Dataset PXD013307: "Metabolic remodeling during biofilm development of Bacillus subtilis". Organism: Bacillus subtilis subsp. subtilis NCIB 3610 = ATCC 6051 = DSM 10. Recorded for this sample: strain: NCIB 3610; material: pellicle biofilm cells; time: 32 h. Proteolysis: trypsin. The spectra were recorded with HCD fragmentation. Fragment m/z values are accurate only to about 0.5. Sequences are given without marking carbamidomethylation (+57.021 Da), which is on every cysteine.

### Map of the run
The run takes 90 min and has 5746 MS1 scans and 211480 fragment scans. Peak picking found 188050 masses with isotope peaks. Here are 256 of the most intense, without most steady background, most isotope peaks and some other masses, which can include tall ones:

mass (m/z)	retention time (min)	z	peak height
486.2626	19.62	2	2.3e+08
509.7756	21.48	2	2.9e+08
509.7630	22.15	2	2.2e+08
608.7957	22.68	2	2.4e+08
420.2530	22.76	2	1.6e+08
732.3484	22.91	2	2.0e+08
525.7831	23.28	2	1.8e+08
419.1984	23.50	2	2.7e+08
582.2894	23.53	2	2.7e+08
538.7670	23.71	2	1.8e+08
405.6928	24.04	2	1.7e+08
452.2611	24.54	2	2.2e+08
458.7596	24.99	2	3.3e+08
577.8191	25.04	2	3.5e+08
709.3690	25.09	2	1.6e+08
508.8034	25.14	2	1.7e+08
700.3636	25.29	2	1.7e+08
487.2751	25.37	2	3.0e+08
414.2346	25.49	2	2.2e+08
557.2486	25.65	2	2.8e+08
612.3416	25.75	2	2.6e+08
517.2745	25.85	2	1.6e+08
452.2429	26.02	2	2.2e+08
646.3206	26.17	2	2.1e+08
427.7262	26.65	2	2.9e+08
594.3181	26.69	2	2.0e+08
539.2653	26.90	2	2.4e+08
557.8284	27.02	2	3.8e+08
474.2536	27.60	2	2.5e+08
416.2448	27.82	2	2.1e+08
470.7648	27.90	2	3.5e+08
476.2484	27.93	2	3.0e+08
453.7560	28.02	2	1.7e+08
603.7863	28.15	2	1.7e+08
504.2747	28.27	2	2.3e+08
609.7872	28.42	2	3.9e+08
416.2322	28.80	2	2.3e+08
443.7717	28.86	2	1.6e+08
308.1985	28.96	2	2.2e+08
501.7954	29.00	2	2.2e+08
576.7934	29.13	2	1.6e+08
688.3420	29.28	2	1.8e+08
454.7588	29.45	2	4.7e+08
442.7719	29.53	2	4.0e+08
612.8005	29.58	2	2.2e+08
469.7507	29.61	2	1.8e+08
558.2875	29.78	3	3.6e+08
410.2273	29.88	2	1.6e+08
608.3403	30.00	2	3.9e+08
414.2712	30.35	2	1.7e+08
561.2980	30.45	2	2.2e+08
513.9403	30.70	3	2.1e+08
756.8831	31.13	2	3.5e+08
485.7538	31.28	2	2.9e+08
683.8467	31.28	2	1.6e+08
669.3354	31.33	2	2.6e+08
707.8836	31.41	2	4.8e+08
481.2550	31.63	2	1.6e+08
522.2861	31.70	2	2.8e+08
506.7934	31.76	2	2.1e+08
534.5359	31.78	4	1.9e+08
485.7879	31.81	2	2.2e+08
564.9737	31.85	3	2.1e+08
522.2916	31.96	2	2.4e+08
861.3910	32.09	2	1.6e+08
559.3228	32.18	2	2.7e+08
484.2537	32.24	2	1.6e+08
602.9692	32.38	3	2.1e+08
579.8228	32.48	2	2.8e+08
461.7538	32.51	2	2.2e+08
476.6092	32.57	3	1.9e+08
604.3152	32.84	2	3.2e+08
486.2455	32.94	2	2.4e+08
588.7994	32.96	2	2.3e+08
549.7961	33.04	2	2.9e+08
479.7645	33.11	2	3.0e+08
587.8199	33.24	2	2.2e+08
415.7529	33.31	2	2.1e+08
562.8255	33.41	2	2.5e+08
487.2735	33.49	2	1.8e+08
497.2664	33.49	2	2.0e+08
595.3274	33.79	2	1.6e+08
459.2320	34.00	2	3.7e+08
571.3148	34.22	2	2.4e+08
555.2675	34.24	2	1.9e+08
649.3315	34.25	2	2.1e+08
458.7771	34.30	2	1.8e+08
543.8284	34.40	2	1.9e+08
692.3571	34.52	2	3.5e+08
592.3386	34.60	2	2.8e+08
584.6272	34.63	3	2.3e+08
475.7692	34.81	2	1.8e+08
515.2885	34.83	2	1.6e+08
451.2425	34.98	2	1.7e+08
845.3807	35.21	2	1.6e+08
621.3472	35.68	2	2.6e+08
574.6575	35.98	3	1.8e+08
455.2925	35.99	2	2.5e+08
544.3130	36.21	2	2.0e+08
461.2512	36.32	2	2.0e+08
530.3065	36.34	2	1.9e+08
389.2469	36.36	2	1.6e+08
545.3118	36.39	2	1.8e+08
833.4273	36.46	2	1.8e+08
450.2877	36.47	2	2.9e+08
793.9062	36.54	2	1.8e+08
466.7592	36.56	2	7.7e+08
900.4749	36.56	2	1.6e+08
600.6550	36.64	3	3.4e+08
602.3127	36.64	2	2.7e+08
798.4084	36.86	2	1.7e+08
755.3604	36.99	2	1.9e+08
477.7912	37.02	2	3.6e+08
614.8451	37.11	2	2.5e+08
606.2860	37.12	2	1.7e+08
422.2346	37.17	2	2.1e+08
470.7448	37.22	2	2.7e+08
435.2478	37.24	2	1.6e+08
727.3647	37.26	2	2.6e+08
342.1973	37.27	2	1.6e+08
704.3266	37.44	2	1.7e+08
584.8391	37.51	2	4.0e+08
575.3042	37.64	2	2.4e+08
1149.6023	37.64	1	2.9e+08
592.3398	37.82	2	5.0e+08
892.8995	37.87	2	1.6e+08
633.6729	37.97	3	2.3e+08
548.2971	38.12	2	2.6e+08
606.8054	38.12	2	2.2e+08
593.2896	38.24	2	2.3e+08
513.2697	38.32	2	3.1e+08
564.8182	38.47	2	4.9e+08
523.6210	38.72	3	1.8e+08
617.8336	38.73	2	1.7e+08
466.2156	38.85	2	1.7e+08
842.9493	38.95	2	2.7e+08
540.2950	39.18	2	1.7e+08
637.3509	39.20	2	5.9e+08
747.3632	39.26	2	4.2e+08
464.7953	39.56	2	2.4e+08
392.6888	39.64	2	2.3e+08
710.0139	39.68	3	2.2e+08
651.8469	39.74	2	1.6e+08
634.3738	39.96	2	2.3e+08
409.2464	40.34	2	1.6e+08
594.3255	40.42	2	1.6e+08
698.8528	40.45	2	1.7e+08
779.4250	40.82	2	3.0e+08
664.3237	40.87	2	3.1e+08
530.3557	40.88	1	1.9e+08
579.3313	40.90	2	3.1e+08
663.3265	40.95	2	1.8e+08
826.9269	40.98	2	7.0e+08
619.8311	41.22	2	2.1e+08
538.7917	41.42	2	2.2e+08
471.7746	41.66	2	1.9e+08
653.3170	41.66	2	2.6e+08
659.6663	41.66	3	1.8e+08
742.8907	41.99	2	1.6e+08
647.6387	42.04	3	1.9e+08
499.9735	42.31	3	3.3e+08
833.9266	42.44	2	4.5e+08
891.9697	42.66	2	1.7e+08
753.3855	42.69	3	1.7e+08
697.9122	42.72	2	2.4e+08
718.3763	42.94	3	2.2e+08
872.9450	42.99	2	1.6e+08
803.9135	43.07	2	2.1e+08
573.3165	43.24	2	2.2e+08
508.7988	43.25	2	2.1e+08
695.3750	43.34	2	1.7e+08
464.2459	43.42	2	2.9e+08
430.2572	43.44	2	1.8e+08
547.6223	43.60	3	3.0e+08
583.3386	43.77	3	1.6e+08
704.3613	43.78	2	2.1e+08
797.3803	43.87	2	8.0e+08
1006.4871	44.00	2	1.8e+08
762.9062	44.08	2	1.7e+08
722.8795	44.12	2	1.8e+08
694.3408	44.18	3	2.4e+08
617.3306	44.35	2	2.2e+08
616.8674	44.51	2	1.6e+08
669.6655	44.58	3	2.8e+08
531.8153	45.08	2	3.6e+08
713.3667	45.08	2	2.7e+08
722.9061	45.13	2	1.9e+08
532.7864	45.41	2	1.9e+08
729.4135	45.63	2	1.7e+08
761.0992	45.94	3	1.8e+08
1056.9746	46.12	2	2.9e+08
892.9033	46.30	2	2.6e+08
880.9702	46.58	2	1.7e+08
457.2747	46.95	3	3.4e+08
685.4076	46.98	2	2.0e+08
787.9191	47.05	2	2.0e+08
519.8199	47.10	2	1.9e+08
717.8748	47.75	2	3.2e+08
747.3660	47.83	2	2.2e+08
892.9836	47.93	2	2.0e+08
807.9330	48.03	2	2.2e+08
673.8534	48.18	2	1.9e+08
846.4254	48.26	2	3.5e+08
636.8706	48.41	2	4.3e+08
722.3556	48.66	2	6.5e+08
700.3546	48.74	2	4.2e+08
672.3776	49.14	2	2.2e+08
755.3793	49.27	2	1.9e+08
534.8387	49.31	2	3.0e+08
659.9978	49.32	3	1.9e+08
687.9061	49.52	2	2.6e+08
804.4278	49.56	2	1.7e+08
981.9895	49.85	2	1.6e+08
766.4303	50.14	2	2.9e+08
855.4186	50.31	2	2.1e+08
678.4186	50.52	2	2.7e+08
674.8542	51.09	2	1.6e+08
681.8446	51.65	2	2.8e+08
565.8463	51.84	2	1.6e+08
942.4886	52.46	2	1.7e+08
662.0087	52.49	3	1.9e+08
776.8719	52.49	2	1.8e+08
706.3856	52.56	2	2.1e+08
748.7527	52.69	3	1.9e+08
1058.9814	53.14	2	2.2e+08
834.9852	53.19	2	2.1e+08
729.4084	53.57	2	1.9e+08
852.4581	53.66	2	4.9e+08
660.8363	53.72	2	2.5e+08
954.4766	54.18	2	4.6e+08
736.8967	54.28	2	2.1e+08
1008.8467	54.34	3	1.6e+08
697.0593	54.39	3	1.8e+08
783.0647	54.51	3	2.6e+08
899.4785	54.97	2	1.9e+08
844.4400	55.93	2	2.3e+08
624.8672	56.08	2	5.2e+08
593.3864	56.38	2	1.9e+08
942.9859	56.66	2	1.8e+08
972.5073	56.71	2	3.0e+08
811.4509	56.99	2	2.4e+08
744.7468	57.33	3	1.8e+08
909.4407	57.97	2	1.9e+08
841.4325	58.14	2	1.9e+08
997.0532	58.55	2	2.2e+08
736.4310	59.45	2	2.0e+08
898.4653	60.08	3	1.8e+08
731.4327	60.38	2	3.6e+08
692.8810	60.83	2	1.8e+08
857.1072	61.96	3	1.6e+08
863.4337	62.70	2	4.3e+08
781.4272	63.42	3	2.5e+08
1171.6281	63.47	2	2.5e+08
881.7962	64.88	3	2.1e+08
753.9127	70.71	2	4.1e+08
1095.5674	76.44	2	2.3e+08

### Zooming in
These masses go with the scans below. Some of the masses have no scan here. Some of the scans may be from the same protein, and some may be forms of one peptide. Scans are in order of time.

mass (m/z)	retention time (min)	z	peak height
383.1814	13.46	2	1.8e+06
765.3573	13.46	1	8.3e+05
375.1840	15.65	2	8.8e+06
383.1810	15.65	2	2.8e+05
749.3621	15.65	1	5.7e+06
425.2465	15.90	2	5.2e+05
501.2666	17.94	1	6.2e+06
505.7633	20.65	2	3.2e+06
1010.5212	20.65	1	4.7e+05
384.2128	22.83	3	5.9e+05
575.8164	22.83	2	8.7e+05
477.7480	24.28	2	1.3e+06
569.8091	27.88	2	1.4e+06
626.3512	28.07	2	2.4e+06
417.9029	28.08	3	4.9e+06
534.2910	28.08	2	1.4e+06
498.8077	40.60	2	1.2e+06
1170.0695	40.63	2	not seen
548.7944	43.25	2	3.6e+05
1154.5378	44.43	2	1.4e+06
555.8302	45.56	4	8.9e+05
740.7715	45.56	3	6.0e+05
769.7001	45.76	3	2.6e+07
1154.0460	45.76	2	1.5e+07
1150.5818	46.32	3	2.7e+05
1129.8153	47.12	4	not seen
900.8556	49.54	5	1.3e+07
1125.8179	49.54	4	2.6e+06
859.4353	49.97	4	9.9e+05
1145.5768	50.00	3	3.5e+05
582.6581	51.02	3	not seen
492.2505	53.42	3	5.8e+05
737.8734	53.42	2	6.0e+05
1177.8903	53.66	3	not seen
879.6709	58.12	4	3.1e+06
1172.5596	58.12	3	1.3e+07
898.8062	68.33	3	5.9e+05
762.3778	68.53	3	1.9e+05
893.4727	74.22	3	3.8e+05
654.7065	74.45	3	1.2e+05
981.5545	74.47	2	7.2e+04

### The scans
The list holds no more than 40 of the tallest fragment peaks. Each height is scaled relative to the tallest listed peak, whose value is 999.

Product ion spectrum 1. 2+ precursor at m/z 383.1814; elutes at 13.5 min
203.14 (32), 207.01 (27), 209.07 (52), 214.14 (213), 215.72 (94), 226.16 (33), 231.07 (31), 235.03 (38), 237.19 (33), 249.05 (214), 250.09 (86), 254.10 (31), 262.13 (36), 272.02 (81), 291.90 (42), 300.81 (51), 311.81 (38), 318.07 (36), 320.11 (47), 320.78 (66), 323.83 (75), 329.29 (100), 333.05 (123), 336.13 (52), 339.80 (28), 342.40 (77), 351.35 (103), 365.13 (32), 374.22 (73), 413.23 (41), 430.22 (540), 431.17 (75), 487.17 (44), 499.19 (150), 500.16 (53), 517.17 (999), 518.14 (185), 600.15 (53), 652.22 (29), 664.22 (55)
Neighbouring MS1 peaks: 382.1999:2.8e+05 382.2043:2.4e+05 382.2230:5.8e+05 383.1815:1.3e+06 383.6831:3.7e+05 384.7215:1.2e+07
Assignments: 215.72 -> y4²⁺ | 231.07 -> b2-H2O | 249.05 -> b2 | 262.13 -> y2 | 318.07 -> b3-H2O | 333.05 -> y3 | 336.13 -> b3 | 413.23 -> y4-NH3 | 430.22 -> y4 | 431.17 -> y4 13C | 499.19 -> y5-H2O | 517.17 -> y5 | 518.14 -> y5 13C | 664.22 -> y6
Leading candidate: TM(+15.99)SPASR (near certain, 99%)

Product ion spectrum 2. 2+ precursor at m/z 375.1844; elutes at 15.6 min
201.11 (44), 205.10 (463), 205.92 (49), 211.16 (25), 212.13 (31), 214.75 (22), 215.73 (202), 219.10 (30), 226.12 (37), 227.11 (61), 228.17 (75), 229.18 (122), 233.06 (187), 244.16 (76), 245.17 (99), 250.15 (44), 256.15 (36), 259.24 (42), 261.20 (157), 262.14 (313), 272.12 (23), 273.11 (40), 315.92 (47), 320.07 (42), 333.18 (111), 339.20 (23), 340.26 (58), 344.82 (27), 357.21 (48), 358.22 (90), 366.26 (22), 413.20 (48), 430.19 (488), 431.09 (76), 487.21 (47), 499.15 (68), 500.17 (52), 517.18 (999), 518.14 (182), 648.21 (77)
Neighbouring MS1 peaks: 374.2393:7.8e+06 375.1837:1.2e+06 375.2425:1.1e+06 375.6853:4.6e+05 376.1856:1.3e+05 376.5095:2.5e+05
Relative to scan 1, the neutral mass is about 15.99 Da lighter. Shared peaks include scan 1's y2, y3, y4, y4²⁺ and y5. Moved by the same mass: scan 1's b2 to 233.06, b3 to 320.07, y6 to 648.21.
Assignments: 205.10 -> a2 | 215.73 -> y4²⁺ | 233.06 -> b2 | 244.16 -> y2-H2O | 245.17 -> y2-NH3 | 262.14 -> y2 | 320.07 -> b3 | 333.18 -> y3 | 413.20 -> y4-NH3 | 430.19 -> y4 | 431.09 -> y4 13C | 499.15 -> y5-H2O | 517.18 -> y5 | 518.14 -> y5 13C | 648.21 -> y6
Leading candidate: TMSPASR (near certain, 98%)

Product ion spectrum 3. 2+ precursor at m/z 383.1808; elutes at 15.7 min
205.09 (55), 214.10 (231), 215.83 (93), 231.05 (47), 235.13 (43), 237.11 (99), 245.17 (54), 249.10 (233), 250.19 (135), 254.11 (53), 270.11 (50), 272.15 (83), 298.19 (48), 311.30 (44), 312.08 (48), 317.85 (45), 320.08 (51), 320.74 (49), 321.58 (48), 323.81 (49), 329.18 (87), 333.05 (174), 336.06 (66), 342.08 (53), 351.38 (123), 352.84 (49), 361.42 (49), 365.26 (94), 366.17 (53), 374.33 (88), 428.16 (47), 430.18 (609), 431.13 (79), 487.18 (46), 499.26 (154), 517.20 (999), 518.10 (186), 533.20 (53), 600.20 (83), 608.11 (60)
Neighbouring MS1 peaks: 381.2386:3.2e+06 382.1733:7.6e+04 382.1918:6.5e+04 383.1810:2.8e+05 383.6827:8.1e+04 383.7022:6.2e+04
Same precursor as scan 1, but 2 min later. Recurring here: scan 1's b2, b3, y3, y4, y4²⁺ and y5.
Assignments: 215.83 -> y4²⁺ | 231.05 -> b2-H2O | 245.17 -> y2-NH3 | 249.10 -> b2 | 333.05 -> y3 | 336.06 -> b3 | 374.33 -> precursor-H2O²⁺ | 430.18 -> y4 | 431.13 -> y4 13C | 499.26 -> y5-H2O | 517.20 -> y5 | 518.10 -> y5 13C
Leading candidate: TM(+15.99)SPASR (very likely, 90%)

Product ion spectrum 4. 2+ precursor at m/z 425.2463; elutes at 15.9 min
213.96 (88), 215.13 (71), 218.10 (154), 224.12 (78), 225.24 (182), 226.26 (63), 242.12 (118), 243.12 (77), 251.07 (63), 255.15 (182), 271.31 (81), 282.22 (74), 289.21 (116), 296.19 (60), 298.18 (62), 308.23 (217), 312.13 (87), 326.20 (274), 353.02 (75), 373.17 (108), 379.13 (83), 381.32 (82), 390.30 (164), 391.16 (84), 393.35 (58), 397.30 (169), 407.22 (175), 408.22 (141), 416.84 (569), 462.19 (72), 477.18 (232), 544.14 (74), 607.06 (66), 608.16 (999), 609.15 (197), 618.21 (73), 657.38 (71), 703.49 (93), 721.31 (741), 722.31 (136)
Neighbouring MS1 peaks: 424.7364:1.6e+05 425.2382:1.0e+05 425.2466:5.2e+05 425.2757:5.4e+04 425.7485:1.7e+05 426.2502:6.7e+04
Assignments: 218.10 -> y2 | 224.12 -> b2-H2O | 242.12 -> b2 | 289.21 -> y3 | 373.17 -> b3 | 390.30 -> y4 | 477.18 -> y5 | 544.14 -> b5-NH3 | 608.16 -> y6 | 609.15 -> y6 13C | 721.31 -> y7 | 722.31 -> y7 13C
Leading candidate: KIMSTAAK (near certain, 99%)

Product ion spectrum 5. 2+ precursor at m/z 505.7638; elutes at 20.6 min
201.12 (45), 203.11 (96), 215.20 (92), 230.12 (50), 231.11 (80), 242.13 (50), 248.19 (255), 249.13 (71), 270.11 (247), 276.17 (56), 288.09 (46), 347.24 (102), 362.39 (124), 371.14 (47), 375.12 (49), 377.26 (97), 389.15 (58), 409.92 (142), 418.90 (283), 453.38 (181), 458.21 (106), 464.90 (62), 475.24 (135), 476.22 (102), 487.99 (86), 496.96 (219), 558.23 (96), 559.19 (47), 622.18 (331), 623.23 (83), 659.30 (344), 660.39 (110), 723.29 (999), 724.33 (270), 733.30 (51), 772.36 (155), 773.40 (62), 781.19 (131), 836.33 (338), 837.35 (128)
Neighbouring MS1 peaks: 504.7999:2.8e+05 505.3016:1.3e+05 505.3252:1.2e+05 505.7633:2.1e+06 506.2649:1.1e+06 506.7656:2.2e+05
Assignments: 230.12 -> y2-H2O | 231.11 -> y2-NH3 | 248.19 -> y2 | 270.11 -> b3-H2O | 288.09 -> b3 | 347.24 -> y3 | 362.39 -> y6²⁺ | 371.14 -> b4-H2O | 389.15 -> b4 | 418.90 -> y7²⁺ | 458.21 -> y4-NH3 | 475.24 -> y4 | 496.96 -> precursor-H2O²⁺ | 622.18 -> y5 | 623.23 -> y5 13C | 723.29 -> y6 | 724.33 -> y6 13C | 836.33 -> y7 | 837.35 -> y7 13C
Leading candidate: SSLTM(+15.99)QVTK (near certain, 99%)

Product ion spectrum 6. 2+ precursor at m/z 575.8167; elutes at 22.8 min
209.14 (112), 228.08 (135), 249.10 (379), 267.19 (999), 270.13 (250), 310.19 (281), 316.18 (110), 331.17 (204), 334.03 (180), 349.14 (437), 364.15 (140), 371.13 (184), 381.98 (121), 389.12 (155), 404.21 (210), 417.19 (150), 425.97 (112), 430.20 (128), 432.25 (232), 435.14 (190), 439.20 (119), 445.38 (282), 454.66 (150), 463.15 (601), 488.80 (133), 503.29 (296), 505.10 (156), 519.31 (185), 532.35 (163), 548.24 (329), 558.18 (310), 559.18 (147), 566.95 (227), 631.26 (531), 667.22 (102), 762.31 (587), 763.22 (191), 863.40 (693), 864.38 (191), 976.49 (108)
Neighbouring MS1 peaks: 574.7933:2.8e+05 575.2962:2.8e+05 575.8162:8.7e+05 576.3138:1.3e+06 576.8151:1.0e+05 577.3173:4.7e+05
Against scan 5, this peptide measures about 140.11 Da heavier. The peaks in common include that scan's b4. Moved by the same mass, divided by the ion's charge: scan 5's y5 to 762.31 (y6 here), y6 to 863.40 (y7 here), y6²⁺ to 432.25 (y7²⁺ here).
Assignments: 270.13 -> b3-H2O | 316.18 -> y5²⁺ | 371.13 -> b4-H2O | 389.12 -> b4 | 404.21 -> y3 | 432.25 -> y7²⁺ | 488.80 -> y8²⁺ or b9²⁺ | 503.29 -> y4 | 532.35 -> y9²⁺ | 566.95 -> precursor-H2O²⁺ | 631.26 -> y5 | 762.31 -> y6 | 763.22 -> y6 13C | 863.40 -> y7 | 864.38 -> y7 13C | 976.49 -> y8 or b9
Leading candidate: SSLTMQVTKR (near certain, 99%)

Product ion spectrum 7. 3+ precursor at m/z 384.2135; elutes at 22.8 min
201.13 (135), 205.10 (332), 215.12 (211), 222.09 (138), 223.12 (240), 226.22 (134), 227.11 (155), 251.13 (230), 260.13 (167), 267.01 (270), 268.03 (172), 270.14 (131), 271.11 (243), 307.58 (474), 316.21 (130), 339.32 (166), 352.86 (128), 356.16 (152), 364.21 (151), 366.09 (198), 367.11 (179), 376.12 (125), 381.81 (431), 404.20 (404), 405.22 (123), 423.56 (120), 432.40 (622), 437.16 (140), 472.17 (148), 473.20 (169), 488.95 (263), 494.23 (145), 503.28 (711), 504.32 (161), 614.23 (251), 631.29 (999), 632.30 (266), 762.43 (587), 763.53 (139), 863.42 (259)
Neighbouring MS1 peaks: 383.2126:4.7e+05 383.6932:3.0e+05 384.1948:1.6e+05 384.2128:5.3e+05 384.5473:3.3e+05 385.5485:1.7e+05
The same neutral mass as scan 6, at another charge and at about the same time. Shared peaks include that scan's y3, y4, y5, y5²⁺, y6, y7 and y7²⁺.
Assignments: 260.13 -> a3 | 270.14 -> b3-H2O | 316.21 -> y5²⁺ | 381.81 -> y6²⁺ | 404.20 -> y3 | 405.22 -> y3 13C | 432.40 -> y7²⁺ | 488.95 -> y8²⁺ or b9²⁺ | 503.28 -> y4 | 504.32 -> y4 13C | 631.29 -> y5 | 632.30 -> y5 13C | 762.43 -> y6 | 763.53 -> y6 13C | 863.42 -> y7
Leading candidate: SSLTMQVTKR (near certain, 99%)

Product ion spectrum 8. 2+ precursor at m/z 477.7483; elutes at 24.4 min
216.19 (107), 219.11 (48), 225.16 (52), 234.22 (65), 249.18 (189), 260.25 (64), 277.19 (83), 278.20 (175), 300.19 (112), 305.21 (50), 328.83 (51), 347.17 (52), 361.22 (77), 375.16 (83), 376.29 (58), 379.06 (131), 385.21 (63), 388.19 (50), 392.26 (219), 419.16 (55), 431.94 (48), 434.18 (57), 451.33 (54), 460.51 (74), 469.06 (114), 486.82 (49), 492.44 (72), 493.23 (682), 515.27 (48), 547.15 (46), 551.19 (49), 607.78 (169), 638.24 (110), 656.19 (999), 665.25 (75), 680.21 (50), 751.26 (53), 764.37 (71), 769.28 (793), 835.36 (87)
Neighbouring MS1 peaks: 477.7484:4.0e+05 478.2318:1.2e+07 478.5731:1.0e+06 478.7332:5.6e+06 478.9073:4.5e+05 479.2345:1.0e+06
Assignments: 216.19 -> b2 | 260.25 -> y2 | 347.17 -> y3 | 379.06 -> b3 | 434.18 -> y7²⁺ | 469.06 -> precursor-H2O²⁺
Leading candidate: SKYDNSLK (likely, 65%); or none of these (long shot, 35%)

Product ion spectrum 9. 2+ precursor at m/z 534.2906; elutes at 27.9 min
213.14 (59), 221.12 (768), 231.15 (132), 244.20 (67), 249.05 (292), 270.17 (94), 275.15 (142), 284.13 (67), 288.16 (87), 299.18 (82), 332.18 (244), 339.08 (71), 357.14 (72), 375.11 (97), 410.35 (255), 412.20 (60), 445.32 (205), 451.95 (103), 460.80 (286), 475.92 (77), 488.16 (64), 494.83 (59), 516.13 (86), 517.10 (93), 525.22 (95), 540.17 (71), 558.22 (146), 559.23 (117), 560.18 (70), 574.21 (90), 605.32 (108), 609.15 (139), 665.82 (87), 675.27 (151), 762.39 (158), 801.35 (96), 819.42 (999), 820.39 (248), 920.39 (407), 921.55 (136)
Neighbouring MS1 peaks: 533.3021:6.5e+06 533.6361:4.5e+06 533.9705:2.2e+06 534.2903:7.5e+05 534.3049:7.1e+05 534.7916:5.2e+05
Assignments: 221.12 -> a2 | 231.15 -> b2-H2O | 249.05 -> b2 | 275.15 -> y2 | 288.16 -> b3-H2O or y5²⁺ | 332.18 -> y3 | 375.11 -> b4-H2O | 410.35 -> y8²⁺ | 445.32 -> y4 | 460.80 -> y9²⁺ | 525.22 -> precursor-H2O²⁺ | 574.21 -> y5 | 675.27 -> y6 | 762.39 -> y7 | 801.35 -> y8-H2O | 819.42 -> y8 | 820.39 -> y8 13C | 920.39 -> y9 | 921.55 -> y9 13C
Leading candidate: FTGSTEIGKK (near certain, 99%)

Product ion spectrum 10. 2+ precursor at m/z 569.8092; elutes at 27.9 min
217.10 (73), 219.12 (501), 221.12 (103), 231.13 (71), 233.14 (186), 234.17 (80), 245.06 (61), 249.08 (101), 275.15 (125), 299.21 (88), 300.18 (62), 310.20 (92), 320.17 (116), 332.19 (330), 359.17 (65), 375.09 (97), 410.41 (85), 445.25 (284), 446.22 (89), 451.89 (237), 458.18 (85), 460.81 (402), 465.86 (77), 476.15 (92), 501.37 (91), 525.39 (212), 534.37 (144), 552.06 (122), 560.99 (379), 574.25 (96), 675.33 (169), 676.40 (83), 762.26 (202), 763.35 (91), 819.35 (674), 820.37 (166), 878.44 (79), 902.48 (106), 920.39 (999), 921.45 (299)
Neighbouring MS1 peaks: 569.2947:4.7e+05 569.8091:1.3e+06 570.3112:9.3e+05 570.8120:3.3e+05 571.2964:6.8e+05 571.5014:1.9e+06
Against scan 9, the neutral mass is about 71.04 Da heavier. Recurring here: scan 9's y4, y5, y6, y7, y8, y8²⁺, y9 and y9²⁺. Shifted by that mass: that scan's b2 to 320.17 (b3 here).
Assignments: 219.12 -> b2 | 275.15 -> y2 | 320.17 -> b3 | 332.19 -> y3 | 359.17 -> b4-H2O | 410.41 -> y8²⁺ | 445.25 -> y4 | 446.22 -> y4 13C | 451.89 -> y9-H2O²⁺ | 460.81 -> y9²⁺ | 525.39 -> y10-H2O²⁺ | 534.37 -> y10²⁺ | 560.99 -> precursor-H2O²⁺ | 574.25 -> y5 | 675.33 -> y6 | 676.40 -> y6 13C | 762.26 -> y7 | 763.35 -> y7 13C | 819.35 -> y8 | 820.37 -> y8 13C | 920.39 -> y9 | 921.45 -> y9 13C
Leading candidate: AFTGSTEIGKK (near certain, 99%)

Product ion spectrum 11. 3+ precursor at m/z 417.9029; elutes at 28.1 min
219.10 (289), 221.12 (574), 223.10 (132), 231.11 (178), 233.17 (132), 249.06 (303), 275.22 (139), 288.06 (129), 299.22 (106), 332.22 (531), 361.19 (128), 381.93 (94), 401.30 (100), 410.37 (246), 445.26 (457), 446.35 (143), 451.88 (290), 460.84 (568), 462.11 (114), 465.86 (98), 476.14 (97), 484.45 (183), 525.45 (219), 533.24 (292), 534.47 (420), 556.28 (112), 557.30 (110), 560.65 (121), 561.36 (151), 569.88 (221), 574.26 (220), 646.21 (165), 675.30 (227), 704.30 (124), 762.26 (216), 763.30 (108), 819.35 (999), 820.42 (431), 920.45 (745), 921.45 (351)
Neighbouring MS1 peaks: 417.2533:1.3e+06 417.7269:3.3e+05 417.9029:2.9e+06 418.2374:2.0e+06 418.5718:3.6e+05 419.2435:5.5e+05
Relative to scan 10, this peptide measures about 113.08 Da heavier. The peaks in common include that scan's y3, y4, y5, y6, y7, y8, y8²⁺ and y10²⁺.
Assignments: 223.10 -> y4²⁺ | 275.22 -> y2 | 332.22 -> y3 | 381.93 -> y7²⁺ | 401.30 -> y8-H2O²⁺ | 410.37 -> y8²⁺ | 445.26 -> y4 | 446.35 -> y4 13C | 451.88 -> b9-H2O²⁺ or y9-H2O²⁺ | 460.84 -> y9²⁺ or b9²⁺ | 534.47 -> y10²⁺ | 556.28 -> y5-H2O | 569.88 -> y11²⁺ | 574.26 -> y5 | 675.30 -> y6 | 762.26 -> y7 | 763.30 -> y7 13C | 819.35 -> y8 | 820.42 -> y8 13C | 920.45 -> y9 or b9
Leading candidate: IAFTGSTEIGKK (near certain, 99%)

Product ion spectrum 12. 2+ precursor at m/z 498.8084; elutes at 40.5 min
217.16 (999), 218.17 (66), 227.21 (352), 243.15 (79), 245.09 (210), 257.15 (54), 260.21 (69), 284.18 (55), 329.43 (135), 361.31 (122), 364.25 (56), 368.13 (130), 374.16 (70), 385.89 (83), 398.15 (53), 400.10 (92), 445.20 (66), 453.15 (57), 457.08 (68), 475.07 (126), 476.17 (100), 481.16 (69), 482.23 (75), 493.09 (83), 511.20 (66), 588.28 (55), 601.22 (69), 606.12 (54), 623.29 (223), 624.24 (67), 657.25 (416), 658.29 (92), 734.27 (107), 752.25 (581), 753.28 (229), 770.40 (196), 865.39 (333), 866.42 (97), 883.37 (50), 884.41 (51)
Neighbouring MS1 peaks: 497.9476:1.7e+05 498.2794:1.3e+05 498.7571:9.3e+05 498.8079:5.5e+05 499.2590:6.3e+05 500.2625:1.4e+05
Assignments: 227.21 -> b2 | 243.15 -> y2-NH3 | 260.21 -> y2 | 329.43 -> y6²⁺ | 374.16 -> y3 | 385.89 -> y7²⁺ | 445.20 -> y4 | 623.29 -> b6 | 624.24 -> b6 13C | 657.25 -> y6 | 658.29 -> y6 13C | 770.40 -> y7 | 883.37 -> y8
Leading candidate: ILLPDANLK (near certain, 99%)

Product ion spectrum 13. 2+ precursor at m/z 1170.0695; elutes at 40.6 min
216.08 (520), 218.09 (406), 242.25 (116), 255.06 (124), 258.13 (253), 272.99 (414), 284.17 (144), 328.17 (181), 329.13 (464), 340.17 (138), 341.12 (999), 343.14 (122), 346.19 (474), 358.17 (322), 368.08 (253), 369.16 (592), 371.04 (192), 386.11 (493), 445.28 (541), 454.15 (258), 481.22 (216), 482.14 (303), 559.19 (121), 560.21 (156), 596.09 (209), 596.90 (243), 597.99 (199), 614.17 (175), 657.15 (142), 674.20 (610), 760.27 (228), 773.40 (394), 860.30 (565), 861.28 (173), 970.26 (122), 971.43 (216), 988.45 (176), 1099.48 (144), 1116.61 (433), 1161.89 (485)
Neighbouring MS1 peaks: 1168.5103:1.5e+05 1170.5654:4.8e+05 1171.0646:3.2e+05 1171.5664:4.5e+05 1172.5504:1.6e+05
Assignments: -
Leading candidate: no confident match

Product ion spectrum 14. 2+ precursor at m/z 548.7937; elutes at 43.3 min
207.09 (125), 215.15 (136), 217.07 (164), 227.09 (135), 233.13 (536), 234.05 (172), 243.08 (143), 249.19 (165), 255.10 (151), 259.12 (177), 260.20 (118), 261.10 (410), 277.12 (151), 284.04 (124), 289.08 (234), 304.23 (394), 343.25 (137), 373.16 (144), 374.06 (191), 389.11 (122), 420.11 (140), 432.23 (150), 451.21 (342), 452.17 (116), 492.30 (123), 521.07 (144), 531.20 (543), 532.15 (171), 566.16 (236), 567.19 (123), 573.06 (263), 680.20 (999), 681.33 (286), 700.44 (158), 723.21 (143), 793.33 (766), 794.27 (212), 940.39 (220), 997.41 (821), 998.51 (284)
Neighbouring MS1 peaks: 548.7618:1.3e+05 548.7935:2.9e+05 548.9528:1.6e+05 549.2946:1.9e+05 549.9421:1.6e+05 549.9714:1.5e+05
Assignments: 304.23 -> b3 | 451.21 -> y3 | 452.17 -> y3 13C | 531.20 -> b5 | 532.15 -> b5 13C | 566.16 -> y4 | 680.20 -> y5 | 681.33 -> y5 13C | 793.33 -> y6 | 794.27 -> y6 13C | 940.39 -> y7 | 997.41 -> y8 | 998.51 -> y8 13C
Leading candidate: VGFINDLYR (near certain, 99%)

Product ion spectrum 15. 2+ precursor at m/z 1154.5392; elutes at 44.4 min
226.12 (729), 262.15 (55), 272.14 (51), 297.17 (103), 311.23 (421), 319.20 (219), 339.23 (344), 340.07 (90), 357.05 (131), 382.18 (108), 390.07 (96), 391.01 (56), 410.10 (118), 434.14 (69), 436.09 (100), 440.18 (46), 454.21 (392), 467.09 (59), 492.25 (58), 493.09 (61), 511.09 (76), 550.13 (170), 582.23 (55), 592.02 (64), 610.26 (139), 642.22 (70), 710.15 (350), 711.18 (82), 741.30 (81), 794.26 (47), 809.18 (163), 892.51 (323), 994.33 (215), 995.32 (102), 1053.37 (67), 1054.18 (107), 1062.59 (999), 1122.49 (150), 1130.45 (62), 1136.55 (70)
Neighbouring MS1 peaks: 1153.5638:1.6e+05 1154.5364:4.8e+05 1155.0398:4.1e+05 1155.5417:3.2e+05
Assignments: 262.15 -> y2 | 319.20 -> y3 | 339.23 -> b4 | 382.18 -> a5 | 390.07 -> y4 | 410.10 -> b5 | 550.13 -> y5 | 610.26 -> a7 | 710.15 -> y6 | 711.18 -> y6 13C | 794.26 -> b9 | 809.18 -> y7 | 994.33 -> y9 | 995.32 -> y9 13C | 1053.37 -> y20-H2O²⁺ | 1062.59 -> y20²⁺ | 1122.49 -> y10
Leading candidate: AIPGALN(+0.98)GVMFNQGQVCCAGSR (very likely, 85%); or AIPGALNGVMFN(+0.98)QGQVCCAGSR (long shot, 5%)

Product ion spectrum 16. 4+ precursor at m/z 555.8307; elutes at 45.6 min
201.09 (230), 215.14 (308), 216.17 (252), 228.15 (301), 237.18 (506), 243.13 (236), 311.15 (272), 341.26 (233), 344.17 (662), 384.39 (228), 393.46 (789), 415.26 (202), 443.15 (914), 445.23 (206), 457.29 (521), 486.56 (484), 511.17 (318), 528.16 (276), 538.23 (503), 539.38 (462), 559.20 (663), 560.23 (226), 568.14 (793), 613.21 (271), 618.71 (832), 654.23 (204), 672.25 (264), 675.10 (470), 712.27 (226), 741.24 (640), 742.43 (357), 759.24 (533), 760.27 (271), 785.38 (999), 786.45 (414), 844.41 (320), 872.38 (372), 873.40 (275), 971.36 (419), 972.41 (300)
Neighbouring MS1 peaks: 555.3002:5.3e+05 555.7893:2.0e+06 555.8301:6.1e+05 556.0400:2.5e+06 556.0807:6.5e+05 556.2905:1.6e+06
Assignments: 201.09 -> b2 | 393.46 -> y7²⁺ | 415.26 -> a4 | 443.15 -> b4 or b9²⁺ | 613.21 -> b6 | 712.27 -> y13²⁺ | 785.38 -> y7 | 786.45 -> y7 13C
Leading candidate: VTLELGGKSPNILLPDANLKK (very likely, 90%)

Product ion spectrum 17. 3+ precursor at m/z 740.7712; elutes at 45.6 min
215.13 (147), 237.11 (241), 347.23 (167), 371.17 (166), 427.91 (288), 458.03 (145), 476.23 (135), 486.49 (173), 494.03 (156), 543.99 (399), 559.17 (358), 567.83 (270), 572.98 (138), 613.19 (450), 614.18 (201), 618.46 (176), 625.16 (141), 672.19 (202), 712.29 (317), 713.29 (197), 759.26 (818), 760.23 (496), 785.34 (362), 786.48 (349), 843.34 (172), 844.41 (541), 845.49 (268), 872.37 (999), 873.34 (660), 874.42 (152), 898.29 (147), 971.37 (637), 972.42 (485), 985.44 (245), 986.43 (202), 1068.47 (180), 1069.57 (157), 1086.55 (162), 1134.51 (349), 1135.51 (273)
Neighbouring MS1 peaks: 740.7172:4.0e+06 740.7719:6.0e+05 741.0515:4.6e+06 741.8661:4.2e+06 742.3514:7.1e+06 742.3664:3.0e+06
Same neutral mass as scan 16, at another charge and at about the same time. Recurring here: that scan's b6, y7 and y13²⁺.
Assignments: 371.17 -> y3-NH3 | 613.19 -> b6 | 614.18 -> b6 13C | 712.29 -> y13²⁺ | 785.34 -> y7 | 898.29 -> y8
Leading candidate: VTLELGGKSPNILLPDANLKK (very likely, 90%)

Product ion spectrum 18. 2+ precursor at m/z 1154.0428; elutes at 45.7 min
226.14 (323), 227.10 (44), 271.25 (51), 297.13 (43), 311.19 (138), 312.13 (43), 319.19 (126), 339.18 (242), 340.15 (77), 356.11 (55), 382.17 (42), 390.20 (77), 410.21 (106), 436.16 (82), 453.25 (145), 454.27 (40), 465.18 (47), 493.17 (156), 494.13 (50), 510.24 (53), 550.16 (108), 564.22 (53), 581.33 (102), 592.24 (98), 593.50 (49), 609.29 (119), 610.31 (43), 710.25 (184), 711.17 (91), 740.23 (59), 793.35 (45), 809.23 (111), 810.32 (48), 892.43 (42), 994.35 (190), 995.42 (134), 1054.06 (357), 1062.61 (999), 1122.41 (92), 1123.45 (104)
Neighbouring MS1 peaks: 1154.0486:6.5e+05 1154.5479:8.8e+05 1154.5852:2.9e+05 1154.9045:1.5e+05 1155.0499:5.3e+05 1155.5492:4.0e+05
Relative to scan 15, the neutral mass is about 0.99 Da lighter. The peaks in common include scan 15's b5, y3, y4, y5, y6, y7, y9 and y10.
Assignments: 311.19 -> a4 | 319.19 -> y3 | 339.18 -> b4 | 382.17 -> a5 | 390.20 -> y4 | 410.21 -> b5 | 550.16 -> y5 | 609.29 -> a7 | 710.25 -> y6 | 711.17 -> y6 13C | 793.35 -> b9 | 809.23 -> y7 | 810.32 -> y7 13C | 994.35 -> y9 | 995.42 -> y9 13C | 1122.41 -> y10
Leading candidate: AIPGALNGVMFNQGQVCCAGSR (near certain, 99%)

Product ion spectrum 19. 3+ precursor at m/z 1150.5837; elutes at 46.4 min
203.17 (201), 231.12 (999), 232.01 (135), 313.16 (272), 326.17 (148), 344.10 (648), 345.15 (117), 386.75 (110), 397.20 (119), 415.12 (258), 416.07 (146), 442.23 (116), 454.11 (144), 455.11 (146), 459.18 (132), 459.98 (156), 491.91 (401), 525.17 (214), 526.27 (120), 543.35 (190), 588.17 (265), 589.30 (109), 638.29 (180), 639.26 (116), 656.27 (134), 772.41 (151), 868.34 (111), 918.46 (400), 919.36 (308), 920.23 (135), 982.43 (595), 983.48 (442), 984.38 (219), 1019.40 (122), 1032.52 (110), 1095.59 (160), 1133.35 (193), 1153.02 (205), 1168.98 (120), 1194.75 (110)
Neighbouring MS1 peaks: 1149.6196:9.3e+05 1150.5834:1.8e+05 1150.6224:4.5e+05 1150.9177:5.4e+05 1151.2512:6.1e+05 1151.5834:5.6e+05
Assignments: 203.17 -> a2 | 231.12 -> b2 | 326.17 -> b3-H2O | 344.10 -> b3 | 386.75 -> y6²⁺ | 397.20 -> b4-H2O | 415.12 -> b4 | 442.23 -> y3-NH3 | 459.18 -> y3 | 491.91 -> y8²⁺ | 525.17 -> b5-H2O | 543.35 -> b5 | 588.17 -> y4 | 589.30 -> y4 13C | 638.29 -> b6-H2O | 656.27 -> b6 | 772.41 -> y6 | 868.34 -> b8-H2O or y7-NH3 | 982.43 -> y8 | 983.48 -> y8 13C | 1019.40 -> y18²⁺ | 1095.59 -> y9 | 1168.98 -> y21²⁺ or b22-H2O²⁺
Leading candidate: TELAQLETLDNGKPINETTNGDIPLAIEHM(+15.99)R (very likely, 90%)

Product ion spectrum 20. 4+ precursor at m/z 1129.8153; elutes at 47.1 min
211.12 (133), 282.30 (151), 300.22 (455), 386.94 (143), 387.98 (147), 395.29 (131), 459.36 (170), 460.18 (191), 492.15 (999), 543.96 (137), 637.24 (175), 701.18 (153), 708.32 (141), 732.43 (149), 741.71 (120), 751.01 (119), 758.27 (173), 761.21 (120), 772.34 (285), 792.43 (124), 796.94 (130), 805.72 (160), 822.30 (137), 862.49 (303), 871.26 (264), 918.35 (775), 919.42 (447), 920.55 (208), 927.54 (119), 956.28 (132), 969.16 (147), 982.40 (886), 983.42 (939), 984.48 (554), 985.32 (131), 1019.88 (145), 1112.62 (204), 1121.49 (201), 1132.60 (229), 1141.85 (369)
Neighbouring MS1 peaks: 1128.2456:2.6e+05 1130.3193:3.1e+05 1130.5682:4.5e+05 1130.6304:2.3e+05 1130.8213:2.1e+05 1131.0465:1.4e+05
Relative to scan 19, this peptide measures about 1066.50 Da heavier. Shared peaks include that scan's y3, y6, y6²⁺, y8 and y8²⁺.
Assignments: 300.22 -> b3 | 386.94 -> y6²⁺ | 395.29 -> b4-H2O | 459.36 -> y3 | 492.15 -> y8²⁺ | 701.18 -> y5 | 772.34 -> y6 | 792.43 -> y14²⁺ | 805.72 -> b14²⁺ | 982.40 -> y8
Leading candidate: LADLMEEHKTELAQLETLDNGKPINETTNGDIPLAIEHM(+15.99)R (toss-up, 60%); or none of these (toss-up, 40%)

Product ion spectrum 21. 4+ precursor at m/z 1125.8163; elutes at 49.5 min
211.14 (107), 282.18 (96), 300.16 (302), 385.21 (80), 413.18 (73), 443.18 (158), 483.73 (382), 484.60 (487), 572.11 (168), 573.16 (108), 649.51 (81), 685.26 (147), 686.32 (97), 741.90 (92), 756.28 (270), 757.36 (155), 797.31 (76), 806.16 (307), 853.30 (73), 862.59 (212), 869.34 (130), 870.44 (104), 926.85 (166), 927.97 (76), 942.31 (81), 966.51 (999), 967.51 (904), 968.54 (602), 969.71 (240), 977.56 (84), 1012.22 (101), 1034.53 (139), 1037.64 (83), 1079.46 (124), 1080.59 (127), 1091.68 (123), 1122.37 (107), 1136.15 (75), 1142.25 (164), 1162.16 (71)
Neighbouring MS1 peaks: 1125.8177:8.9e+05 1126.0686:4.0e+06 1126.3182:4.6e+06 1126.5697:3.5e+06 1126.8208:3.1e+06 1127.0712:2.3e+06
Assignments: 282.18 -> b3-H2O | 300.16 -> b3 | 385.21 -> a4 | 413.18 -> b4 | 443.18 -> y3 | 483.73 -> y8²⁺ | 572.11 -> y4 | 649.51 -> b11²⁺ | 685.26 -> y5 | 756.28 -> y6 | 757.36 -> y6 13C | 869.34 -> y7 | 926.85 -> y25³⁺ or b16²⁺ | 966.51 -> y8 | 1012.22 -> b27³⁺ | 1079.46 -> y9
Leading candidate: LADLMEEHKTELAQLETLDNGKPINETTNGDIPLAIEHMR (very likely, 90%)

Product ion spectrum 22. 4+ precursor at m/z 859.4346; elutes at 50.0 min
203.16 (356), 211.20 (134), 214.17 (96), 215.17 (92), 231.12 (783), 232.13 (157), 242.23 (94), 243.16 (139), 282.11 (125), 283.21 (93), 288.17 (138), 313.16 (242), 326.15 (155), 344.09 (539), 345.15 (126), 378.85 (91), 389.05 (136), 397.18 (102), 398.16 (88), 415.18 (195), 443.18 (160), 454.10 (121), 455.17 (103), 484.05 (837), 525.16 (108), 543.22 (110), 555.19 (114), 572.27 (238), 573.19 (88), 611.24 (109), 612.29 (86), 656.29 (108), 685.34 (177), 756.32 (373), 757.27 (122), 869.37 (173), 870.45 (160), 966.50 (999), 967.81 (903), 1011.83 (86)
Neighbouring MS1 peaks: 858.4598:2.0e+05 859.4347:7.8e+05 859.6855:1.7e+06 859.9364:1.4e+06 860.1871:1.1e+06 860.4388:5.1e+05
Assignments: 203.16 -> a2 | 231.12 -> b2 | 288.17 -> y2-H2O | 326.15 -> b3-H2O | 344.09 -> b3 | 378.85 -> y6²⁺ | 397.18 -> b4-H2O | 415.18 -> b4 | 443.18 -> y3 | 484.05 -> y8²⁺ | 525.16 -> b5-H2O | 543.22 -> b5 | 555.19 -> y4-NH3 | 572.27 -> y4 | 573.19 -> y4 13C | 656.29 -> b6 | 685.34 -> y5 | 756.32 -> y6 | 757.27 -> y6 13C | 869.37 -> y7 or b8-NH3 | 966.50 -> y8
Leading candidate: TELAQLETLDN(+0.98)GKPINETTNGDIPLAIEHMR (long shot, 35%); or TELAQLETLDNGKPINETTN(+0.98)GDIPLAIEHMR (long shot, 30%); or TELAQLETLDNGKPIN(+0.98)ETTNGDIPLAIEHMR (long shot, 10%); or none of these (long shot, 25%)

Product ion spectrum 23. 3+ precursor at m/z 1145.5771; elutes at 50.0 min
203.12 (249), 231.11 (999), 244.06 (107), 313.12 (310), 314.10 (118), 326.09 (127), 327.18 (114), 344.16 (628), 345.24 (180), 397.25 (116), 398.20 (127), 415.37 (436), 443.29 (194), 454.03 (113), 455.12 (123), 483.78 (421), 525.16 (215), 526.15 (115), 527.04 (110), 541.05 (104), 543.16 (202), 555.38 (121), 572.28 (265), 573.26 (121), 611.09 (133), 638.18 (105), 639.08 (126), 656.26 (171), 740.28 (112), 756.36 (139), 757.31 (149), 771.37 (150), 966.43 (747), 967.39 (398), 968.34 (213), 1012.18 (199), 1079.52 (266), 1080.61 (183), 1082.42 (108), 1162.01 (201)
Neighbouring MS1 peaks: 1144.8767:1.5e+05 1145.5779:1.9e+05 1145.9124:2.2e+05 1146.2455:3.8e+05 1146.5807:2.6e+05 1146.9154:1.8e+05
Assignments: 203.12 -> a2 | 231.11 -> b2 | 326.09 -> b3-H2O | 344.16 -> b3 | 397.25 -> b4-H2O | 415.37 -> b4 | 443.29 -> y3 | 483.78 -> y8²⁺ | 525.16 -> b5-H2O | 543.16 -> b5 | 572.28 -> y4 | 573.26 -> y4 13C | 656.26 -> b6 | 756.36 -> y6 | 757.31 -> a7 | 966.43 -> y8 | 967.39 -> y8 13C | 1079.52 -> y9 | 1080.61 -> y9 13C
Leading candidate: TELAQLETLDN(+0.98)GKPINETTNGDIPLAIEHMR (long shot, 20%); or TELAQLETLDNGKPINETTN(+0.98)GDIPLAIEHMR (long shot, 15%); or TELAQLETLDNGKPIN(+0.98)ETTNGDIPLAIEHMR (long shot, 5%); or none of these (toss-up, 60%)

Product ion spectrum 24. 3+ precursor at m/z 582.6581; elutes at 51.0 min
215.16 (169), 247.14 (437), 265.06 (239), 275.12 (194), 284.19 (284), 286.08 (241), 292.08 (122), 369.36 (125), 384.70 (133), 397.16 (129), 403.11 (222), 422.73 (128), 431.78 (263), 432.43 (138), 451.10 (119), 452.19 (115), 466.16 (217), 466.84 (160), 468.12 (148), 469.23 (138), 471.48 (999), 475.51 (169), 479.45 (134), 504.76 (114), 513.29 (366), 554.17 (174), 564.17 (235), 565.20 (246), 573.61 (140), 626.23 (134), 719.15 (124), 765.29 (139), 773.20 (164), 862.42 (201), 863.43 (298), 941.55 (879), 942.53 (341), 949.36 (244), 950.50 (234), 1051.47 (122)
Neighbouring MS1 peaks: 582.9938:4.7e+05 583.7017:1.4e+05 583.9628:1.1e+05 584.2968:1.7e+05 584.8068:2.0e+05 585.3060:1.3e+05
Assignments: 265.06 -> a2 | 275.12 -> b2-H2O | 286.08 -> y2-NH3 | 403.11 -> b7²⁺ or b3-H2O | 422.73 -> y7²⁺ | 471.48 -> y8²⁺ | 513.29 -> y4 | 565.20 -> a5 | 941.55 -> y8 | 942.53 -> y8 13C
Leading candidate: EYQGDLVPAFLPLKR (very likely, 90%)

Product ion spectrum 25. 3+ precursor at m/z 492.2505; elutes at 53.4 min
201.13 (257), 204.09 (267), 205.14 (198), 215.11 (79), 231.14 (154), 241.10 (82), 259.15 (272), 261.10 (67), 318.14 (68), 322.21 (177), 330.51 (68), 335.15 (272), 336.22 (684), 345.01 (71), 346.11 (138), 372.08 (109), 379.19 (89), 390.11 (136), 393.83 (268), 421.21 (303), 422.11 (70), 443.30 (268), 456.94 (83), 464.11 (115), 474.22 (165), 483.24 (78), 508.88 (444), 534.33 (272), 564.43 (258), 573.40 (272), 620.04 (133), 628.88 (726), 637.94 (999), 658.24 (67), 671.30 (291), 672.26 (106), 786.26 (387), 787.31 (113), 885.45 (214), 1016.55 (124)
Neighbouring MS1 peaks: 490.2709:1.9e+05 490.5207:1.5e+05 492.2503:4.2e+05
Assignments: 201.13 -> b2 | 322.21 -> y2 | 336.22 -> y5²⁺ or b6-H2O²⁺ | 345.01 -> b6²⁺ | 393.83 -> y6²⁺ or b7-H2O²⁺ | 421.21 -> y3 | 422.11 -> y3 13C | 443.30 -> y7²⁺ | 508.88 -> y8²⁺ | 534.33 -> y4 | 564.43 -> y9-H2O²⁺ | 573.40 -> y9²⁺ | 628.88 -> y10-H2O²⁺ | 637.94 -> y10²⁺ | 671.30 -> y5 or b6-H2O | 786.26 -> y6 | 787.31 -> y6 13C | 885.45 -> y7 | 1016.55 -> y8
Leading candidate: SLEEMVDHIVFR (near certain, 99%)

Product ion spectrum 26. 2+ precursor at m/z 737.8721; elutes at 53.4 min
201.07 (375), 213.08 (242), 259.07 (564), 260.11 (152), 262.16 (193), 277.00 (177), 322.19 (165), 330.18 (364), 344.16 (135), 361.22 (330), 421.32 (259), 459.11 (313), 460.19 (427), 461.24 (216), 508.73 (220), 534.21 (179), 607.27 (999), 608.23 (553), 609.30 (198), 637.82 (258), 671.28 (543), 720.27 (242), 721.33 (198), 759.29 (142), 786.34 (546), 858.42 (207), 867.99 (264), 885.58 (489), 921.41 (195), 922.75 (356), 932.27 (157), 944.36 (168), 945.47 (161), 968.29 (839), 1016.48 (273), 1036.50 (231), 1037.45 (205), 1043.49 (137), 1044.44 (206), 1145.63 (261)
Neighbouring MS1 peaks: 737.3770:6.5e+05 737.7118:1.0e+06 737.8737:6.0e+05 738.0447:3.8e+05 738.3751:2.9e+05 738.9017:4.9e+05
The same neutral mass as scan 25, at another charge and at about the same time. Shared peaks include that scan's y2, y3, y4, y6, y7, y8, y8²⁺ and y10²⁺.
Assignments: 201.07 -> b2 | 322.19 -> y2 | 330.18 -> b3 | 421.32 -> y3 | 459.11 -> b4 | 508.73 -> y8²⁺ | 534.21 -> y4 | 637.82 -> y10²⁺ | 671.28 -> y5 | 786.34 -> y6 | 885.58 -> y7 | 1016.48 -> y8 | 1036.50 -> b9-H2O | 1145.63 -> y9
Leading candidate: SLEEMVDHIVFR (near certain, 99%)

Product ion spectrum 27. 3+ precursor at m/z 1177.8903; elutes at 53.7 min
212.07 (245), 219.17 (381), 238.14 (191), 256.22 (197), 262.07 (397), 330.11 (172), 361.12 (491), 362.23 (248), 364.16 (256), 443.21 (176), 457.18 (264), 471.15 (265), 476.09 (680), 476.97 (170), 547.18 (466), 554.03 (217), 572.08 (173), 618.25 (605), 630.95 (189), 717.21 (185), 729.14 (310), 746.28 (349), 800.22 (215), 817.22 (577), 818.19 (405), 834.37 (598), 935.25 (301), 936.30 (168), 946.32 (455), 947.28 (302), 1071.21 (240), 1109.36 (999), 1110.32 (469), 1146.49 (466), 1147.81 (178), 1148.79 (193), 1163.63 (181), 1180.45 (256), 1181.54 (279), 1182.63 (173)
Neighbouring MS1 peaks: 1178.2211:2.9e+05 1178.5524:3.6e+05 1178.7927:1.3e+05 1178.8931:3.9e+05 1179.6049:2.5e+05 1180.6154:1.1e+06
Assignments: 219.17 -> a2 | 262.07 -> y2 | 361.12 -> y3 | 476.09 -> y4 | 476.97 -> y4 13C | 547.18 -> y5 | 618.25 -> y6 | 717.21 -> b8 | 746.28 -> y7 | 800.22 -> b9-H2O or y8-NH3 | 817.22 -> y8 | 946.32 -> y9 | 947.28 -> y9 13C | 1109.36 -> y10 | 1110.32 -> y10 13C | 1146.49 -> b23-H2O²⁺ | 1181.54 -> b12 | 1182.63 -> b12 13C
Leading candidate: FVPSASGATFDTPNPATGETLM(+15.99)TLYEAQAADVDK (very likely, 90%)

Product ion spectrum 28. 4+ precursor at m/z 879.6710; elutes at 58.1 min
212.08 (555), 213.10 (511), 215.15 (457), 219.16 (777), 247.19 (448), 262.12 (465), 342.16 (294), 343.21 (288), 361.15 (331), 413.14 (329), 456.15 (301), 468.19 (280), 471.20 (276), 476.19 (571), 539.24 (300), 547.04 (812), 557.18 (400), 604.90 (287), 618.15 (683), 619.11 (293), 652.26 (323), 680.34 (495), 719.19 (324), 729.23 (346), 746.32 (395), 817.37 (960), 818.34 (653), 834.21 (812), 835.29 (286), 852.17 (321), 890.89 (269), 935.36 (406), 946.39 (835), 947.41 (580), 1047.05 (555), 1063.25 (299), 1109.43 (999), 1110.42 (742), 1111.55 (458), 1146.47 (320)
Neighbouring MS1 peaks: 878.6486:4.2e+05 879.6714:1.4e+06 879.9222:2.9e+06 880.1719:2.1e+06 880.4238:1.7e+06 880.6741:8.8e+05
Relative to scan 27, this peptide measures about 15.99 Da lighter. Recurring here: that scan's y2, y3, y4, y6, y7, y8, y9 and y10.
Assignments: 219.16 -> a2 | 247.19 -> b2 | 262.12 -> y2 | 361.15 -> y3 | 413.14 -> b4-H2O | 476.19 -> y4 | 618.15 -> y6 | 619.11 -> y6 13C | 746.32 -> y7 | 817.37 -> y8 | 946.39 -> y9 | 947.41 -> y9 13C | 1109.43 -> y10 | 1110.42 -> y10 13C
Leading candidate: FVPSASGATFDTPNPATGETLMTLYEAQAADVDK (very likely, 90%)

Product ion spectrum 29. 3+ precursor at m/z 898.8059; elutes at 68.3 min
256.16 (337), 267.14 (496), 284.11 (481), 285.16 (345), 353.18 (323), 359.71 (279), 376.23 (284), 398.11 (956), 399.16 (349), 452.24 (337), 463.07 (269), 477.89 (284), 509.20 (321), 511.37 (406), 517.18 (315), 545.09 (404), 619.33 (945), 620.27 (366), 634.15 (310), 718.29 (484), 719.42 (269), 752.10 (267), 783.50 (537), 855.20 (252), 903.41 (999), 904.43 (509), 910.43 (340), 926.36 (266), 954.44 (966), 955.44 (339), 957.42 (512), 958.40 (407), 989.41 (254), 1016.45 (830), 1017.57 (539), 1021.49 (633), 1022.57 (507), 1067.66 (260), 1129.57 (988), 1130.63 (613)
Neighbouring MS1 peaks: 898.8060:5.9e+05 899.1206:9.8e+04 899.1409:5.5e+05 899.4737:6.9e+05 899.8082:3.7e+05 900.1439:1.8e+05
Assignments: 267.14 -> b2 | 359.71 -> b7²⁺ | 452.24 -> b9²⁺ | 511.37 -> y8²⁺ | 619.33 -> b6 | 620.27 -> b6 13C | 718.29 -> b7 | 719.42 -> b7 13C | 783.50 -> y12²⁺ | 903.41 -> b9 | 904.43 -> b9 13C | 989.41 -> y16²⁺ | 1016.45 -> b10 | 1017.57 -> b10 13C | 1021.49 -> y8 | 1022.57 -> y8 13C | 1129.57 -> b11 | 1130.63 -> b11 13C
Leading candidate: HEPVGVVGQIIPWNFPLLM(+15.99)AM(+15.99)WK (very likely, 90%)

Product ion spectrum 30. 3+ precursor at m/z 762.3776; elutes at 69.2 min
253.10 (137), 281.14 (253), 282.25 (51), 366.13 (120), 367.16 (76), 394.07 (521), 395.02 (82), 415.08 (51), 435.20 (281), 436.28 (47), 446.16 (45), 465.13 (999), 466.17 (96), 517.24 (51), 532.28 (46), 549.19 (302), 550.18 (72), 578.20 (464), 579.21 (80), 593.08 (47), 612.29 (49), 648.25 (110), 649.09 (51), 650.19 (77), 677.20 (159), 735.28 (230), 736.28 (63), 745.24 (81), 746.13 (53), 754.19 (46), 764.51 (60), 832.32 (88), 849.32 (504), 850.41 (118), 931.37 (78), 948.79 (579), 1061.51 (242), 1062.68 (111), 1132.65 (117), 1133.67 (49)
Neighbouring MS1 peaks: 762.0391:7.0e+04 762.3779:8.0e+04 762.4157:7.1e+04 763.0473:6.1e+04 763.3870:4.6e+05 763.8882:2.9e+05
Assignments: -
Leading candidate: unknown

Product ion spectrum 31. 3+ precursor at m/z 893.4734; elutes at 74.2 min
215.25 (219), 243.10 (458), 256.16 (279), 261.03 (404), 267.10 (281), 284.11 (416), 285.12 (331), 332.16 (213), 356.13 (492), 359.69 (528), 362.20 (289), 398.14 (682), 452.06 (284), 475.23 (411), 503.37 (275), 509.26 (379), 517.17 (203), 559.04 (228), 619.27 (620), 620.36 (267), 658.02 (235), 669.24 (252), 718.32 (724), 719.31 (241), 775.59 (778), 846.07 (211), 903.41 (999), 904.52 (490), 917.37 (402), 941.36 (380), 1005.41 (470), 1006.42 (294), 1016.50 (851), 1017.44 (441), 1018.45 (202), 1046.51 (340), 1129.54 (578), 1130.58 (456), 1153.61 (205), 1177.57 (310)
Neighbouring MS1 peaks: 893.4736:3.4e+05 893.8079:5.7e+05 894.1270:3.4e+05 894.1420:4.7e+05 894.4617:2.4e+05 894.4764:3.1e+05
Relative to scan 29, the neutral mass is about 16.00 Da lighter. Shared peaks include scan 29's b2, b6, b7, b7²⁺, b9, b9²⁺, b10 and b11. Shifted by that mass, divided by the ion's charge: that scan's y8 to 1005.41, y8²⁺ to 503.37, y12²⁺ to 775.59.
Assignments: 267.10 -> b2 | 359.69 -> b7²⁺ | 398.14 -> y6²⁺ | 452.06 -> b9²⁺ | 503.37 -> y8²⁺ | 509.26 -> b10²⁺ | 517.17 -> y4-H2O | 619.27 -> b6 | 620.36 -> b6 13C | 718.32 -> b7 | 719.31 -> b7 13C | 775.59 -> y12²⁺ | 903.41 -> b9 | 904.52 -> b9 13C | 1005.41 -> y8 | 1006.42 -> y8 13C | 1016.50 -> b10 | 1017.44 -> b10 13C | 1129.54 -> b11 | 1130.58 -> b11 13C
Leading candidate: HEPVGVVGQIIPWNFPLLM(+15.99)AMWK (toss-up, 60%); or HEPVGVVGQIIPWNFPLLMAM(+15.99)WK (long shot, 30%)

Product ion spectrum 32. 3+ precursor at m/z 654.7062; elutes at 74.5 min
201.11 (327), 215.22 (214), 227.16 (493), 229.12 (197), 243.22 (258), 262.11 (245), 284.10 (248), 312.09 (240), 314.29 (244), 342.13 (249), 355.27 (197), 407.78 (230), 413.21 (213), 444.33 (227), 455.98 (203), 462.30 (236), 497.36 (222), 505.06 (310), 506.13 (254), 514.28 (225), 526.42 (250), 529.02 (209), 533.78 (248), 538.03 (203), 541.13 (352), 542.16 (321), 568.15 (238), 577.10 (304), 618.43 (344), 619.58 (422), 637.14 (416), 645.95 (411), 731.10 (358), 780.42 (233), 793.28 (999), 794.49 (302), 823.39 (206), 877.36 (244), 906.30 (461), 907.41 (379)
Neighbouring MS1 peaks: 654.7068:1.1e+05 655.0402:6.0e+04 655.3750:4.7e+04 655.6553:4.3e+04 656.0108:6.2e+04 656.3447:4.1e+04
Assignments: 227.16 -> b2 | 262.11 -> y2 | 312.09 -> a3 | 462.30 -> y4 | 529.02 -> b9²⁺ | 577.10 -> y5 | 780.42 -> b7 | 793.28 -> y7 | 906.30 -> y8
Leading candidate: LLIVPMLYLISEDTVSR (very likely, 90%)

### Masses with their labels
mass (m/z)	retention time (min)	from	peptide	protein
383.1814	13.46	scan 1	TM(+15.99)SPASR	dhaS
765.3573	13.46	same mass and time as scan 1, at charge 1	TM(+15.99)SPASR	dhaS
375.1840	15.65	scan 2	TMSPASR	dhaS
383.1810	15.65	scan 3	TM(+15.99)SPASR	dhaS
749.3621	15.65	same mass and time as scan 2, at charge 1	TMSPASR	dhaS
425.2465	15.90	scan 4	KIMSTAAK	dhaS
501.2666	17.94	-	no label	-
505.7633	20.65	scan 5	SSLTM(+15.99)QVTK	dhaS
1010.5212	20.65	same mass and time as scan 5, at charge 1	SSLTM(+15.99)QVTK	dhaS
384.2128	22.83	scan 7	SSLTMQVTKR	dhaS
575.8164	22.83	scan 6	SSLTMQVTKR	dhaS
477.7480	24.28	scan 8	SKYDNSLK (uncertain)	ganA, if the peptide is right
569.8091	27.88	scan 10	AFTGSTEIGKK	dhaS
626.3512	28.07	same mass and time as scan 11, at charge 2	IAFTGSTEIGKK	dhaS
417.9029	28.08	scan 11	IAFTGSTEIGKK	dhaS
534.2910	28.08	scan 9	FTGSTEIGKK	dhaS
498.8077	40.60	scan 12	ILLPDANLK	dhaS
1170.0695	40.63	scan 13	no label	-
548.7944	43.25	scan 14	VGFINDLYR	ganA
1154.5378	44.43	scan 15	AIPGALN(+0.98)GVMFNQGQVCCAGSR (site uncertain)	dhaS
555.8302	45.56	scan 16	VTLELGGKSPNILLPDANLKK	dhaS
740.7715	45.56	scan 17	VTLELGGKSPNILLPDANLKK	dhaS
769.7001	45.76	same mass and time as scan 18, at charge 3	AIPGALNGVMFNQGQVCCAGSR	dhaS
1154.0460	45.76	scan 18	AIPGALNGVMFNQGQVCCAGSR	dhaS
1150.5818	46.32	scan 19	TELAQLETLDNGKPINETTNGDIPLAIEHM(+15.99)R	dhaS
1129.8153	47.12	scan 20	LADLMEEHKTELAQLETLDNGKPINETTNGDIPLAIEHM(+15.99)R (uncertain)	dhaS, if the peptide is right
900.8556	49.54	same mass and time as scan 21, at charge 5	LADLMEEHKTELAQLETLDNGKPINETTNGDIPLAIEHMR	dhaS
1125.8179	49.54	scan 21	LADLMEEHKTELAQLETLDNGKPINETTNGDIPLAIEHMR	dhaS
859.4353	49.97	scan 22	TELAQLETLDN(+0.98)GKPINETTNGDIPLAIEHMR (only a guess)	dhaS, if the peptide is right
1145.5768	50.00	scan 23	TELAQLETLDN(+0.98)GKPINETTNGDIPLAIEHMR (only a guess)	dhaS, if the peptide is right
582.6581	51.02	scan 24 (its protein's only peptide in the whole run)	EYQGDLVPAFLPLKR	yhcJ (rests on one peptide)
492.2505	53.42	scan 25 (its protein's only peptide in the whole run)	SLEEMVDHIVFR	bsdB (rests on one peptide)
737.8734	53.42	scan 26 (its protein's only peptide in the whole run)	SLEEMVDHIVFR	bsdB (rests on one peptide)
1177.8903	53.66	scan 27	FVPSASGATFDTPNPATGETLM(+15.99)TLYEAQAADVDK	dhaS
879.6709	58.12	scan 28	FVPSASGATFDTPNPATGETLMTLYEAQAADVDK	dhaS
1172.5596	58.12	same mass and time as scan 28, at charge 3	FVPSASGATFDTPNPATGETLMTLYEAQAADVDK	dhaS
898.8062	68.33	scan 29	HEPVGVVGQIIPWNFPLLM(+15.99)AM(+15.99)WK	dhaS
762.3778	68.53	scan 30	no label	-
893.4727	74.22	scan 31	HEPVGVVGQIIPWNFPLLM(+15.99)AMWK (site uncertain)	dhaS
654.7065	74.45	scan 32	LLIVPMLYLISEDTVSR	ganA
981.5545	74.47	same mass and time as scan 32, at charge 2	LLIVPMLYLISEDTVSR	ganA

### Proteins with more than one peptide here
- Scans 1, 2, 3, 4, 5, 6, 7, 9, 10, 11, 12, 15, 16, 17, 18, 19, 21, 27, 28, 29 and 31: 14 peptides of Putative aldehyde dehydrogenase DhaS (dhaS, O34660). These scans cover residues 2-11, 28-61, 77-83, 90-129, 155-177, 240-258 and 263-305 of its 495 residues. Scans 20, 22 and 23 may belong here too.
- Scans 14 and 32: 2 peptides of Beta-galactosidase GanA (ganA, O07012). These scans cover residues 289-297 and 456-472 of its 672 residues. Scan 8 may belong here too.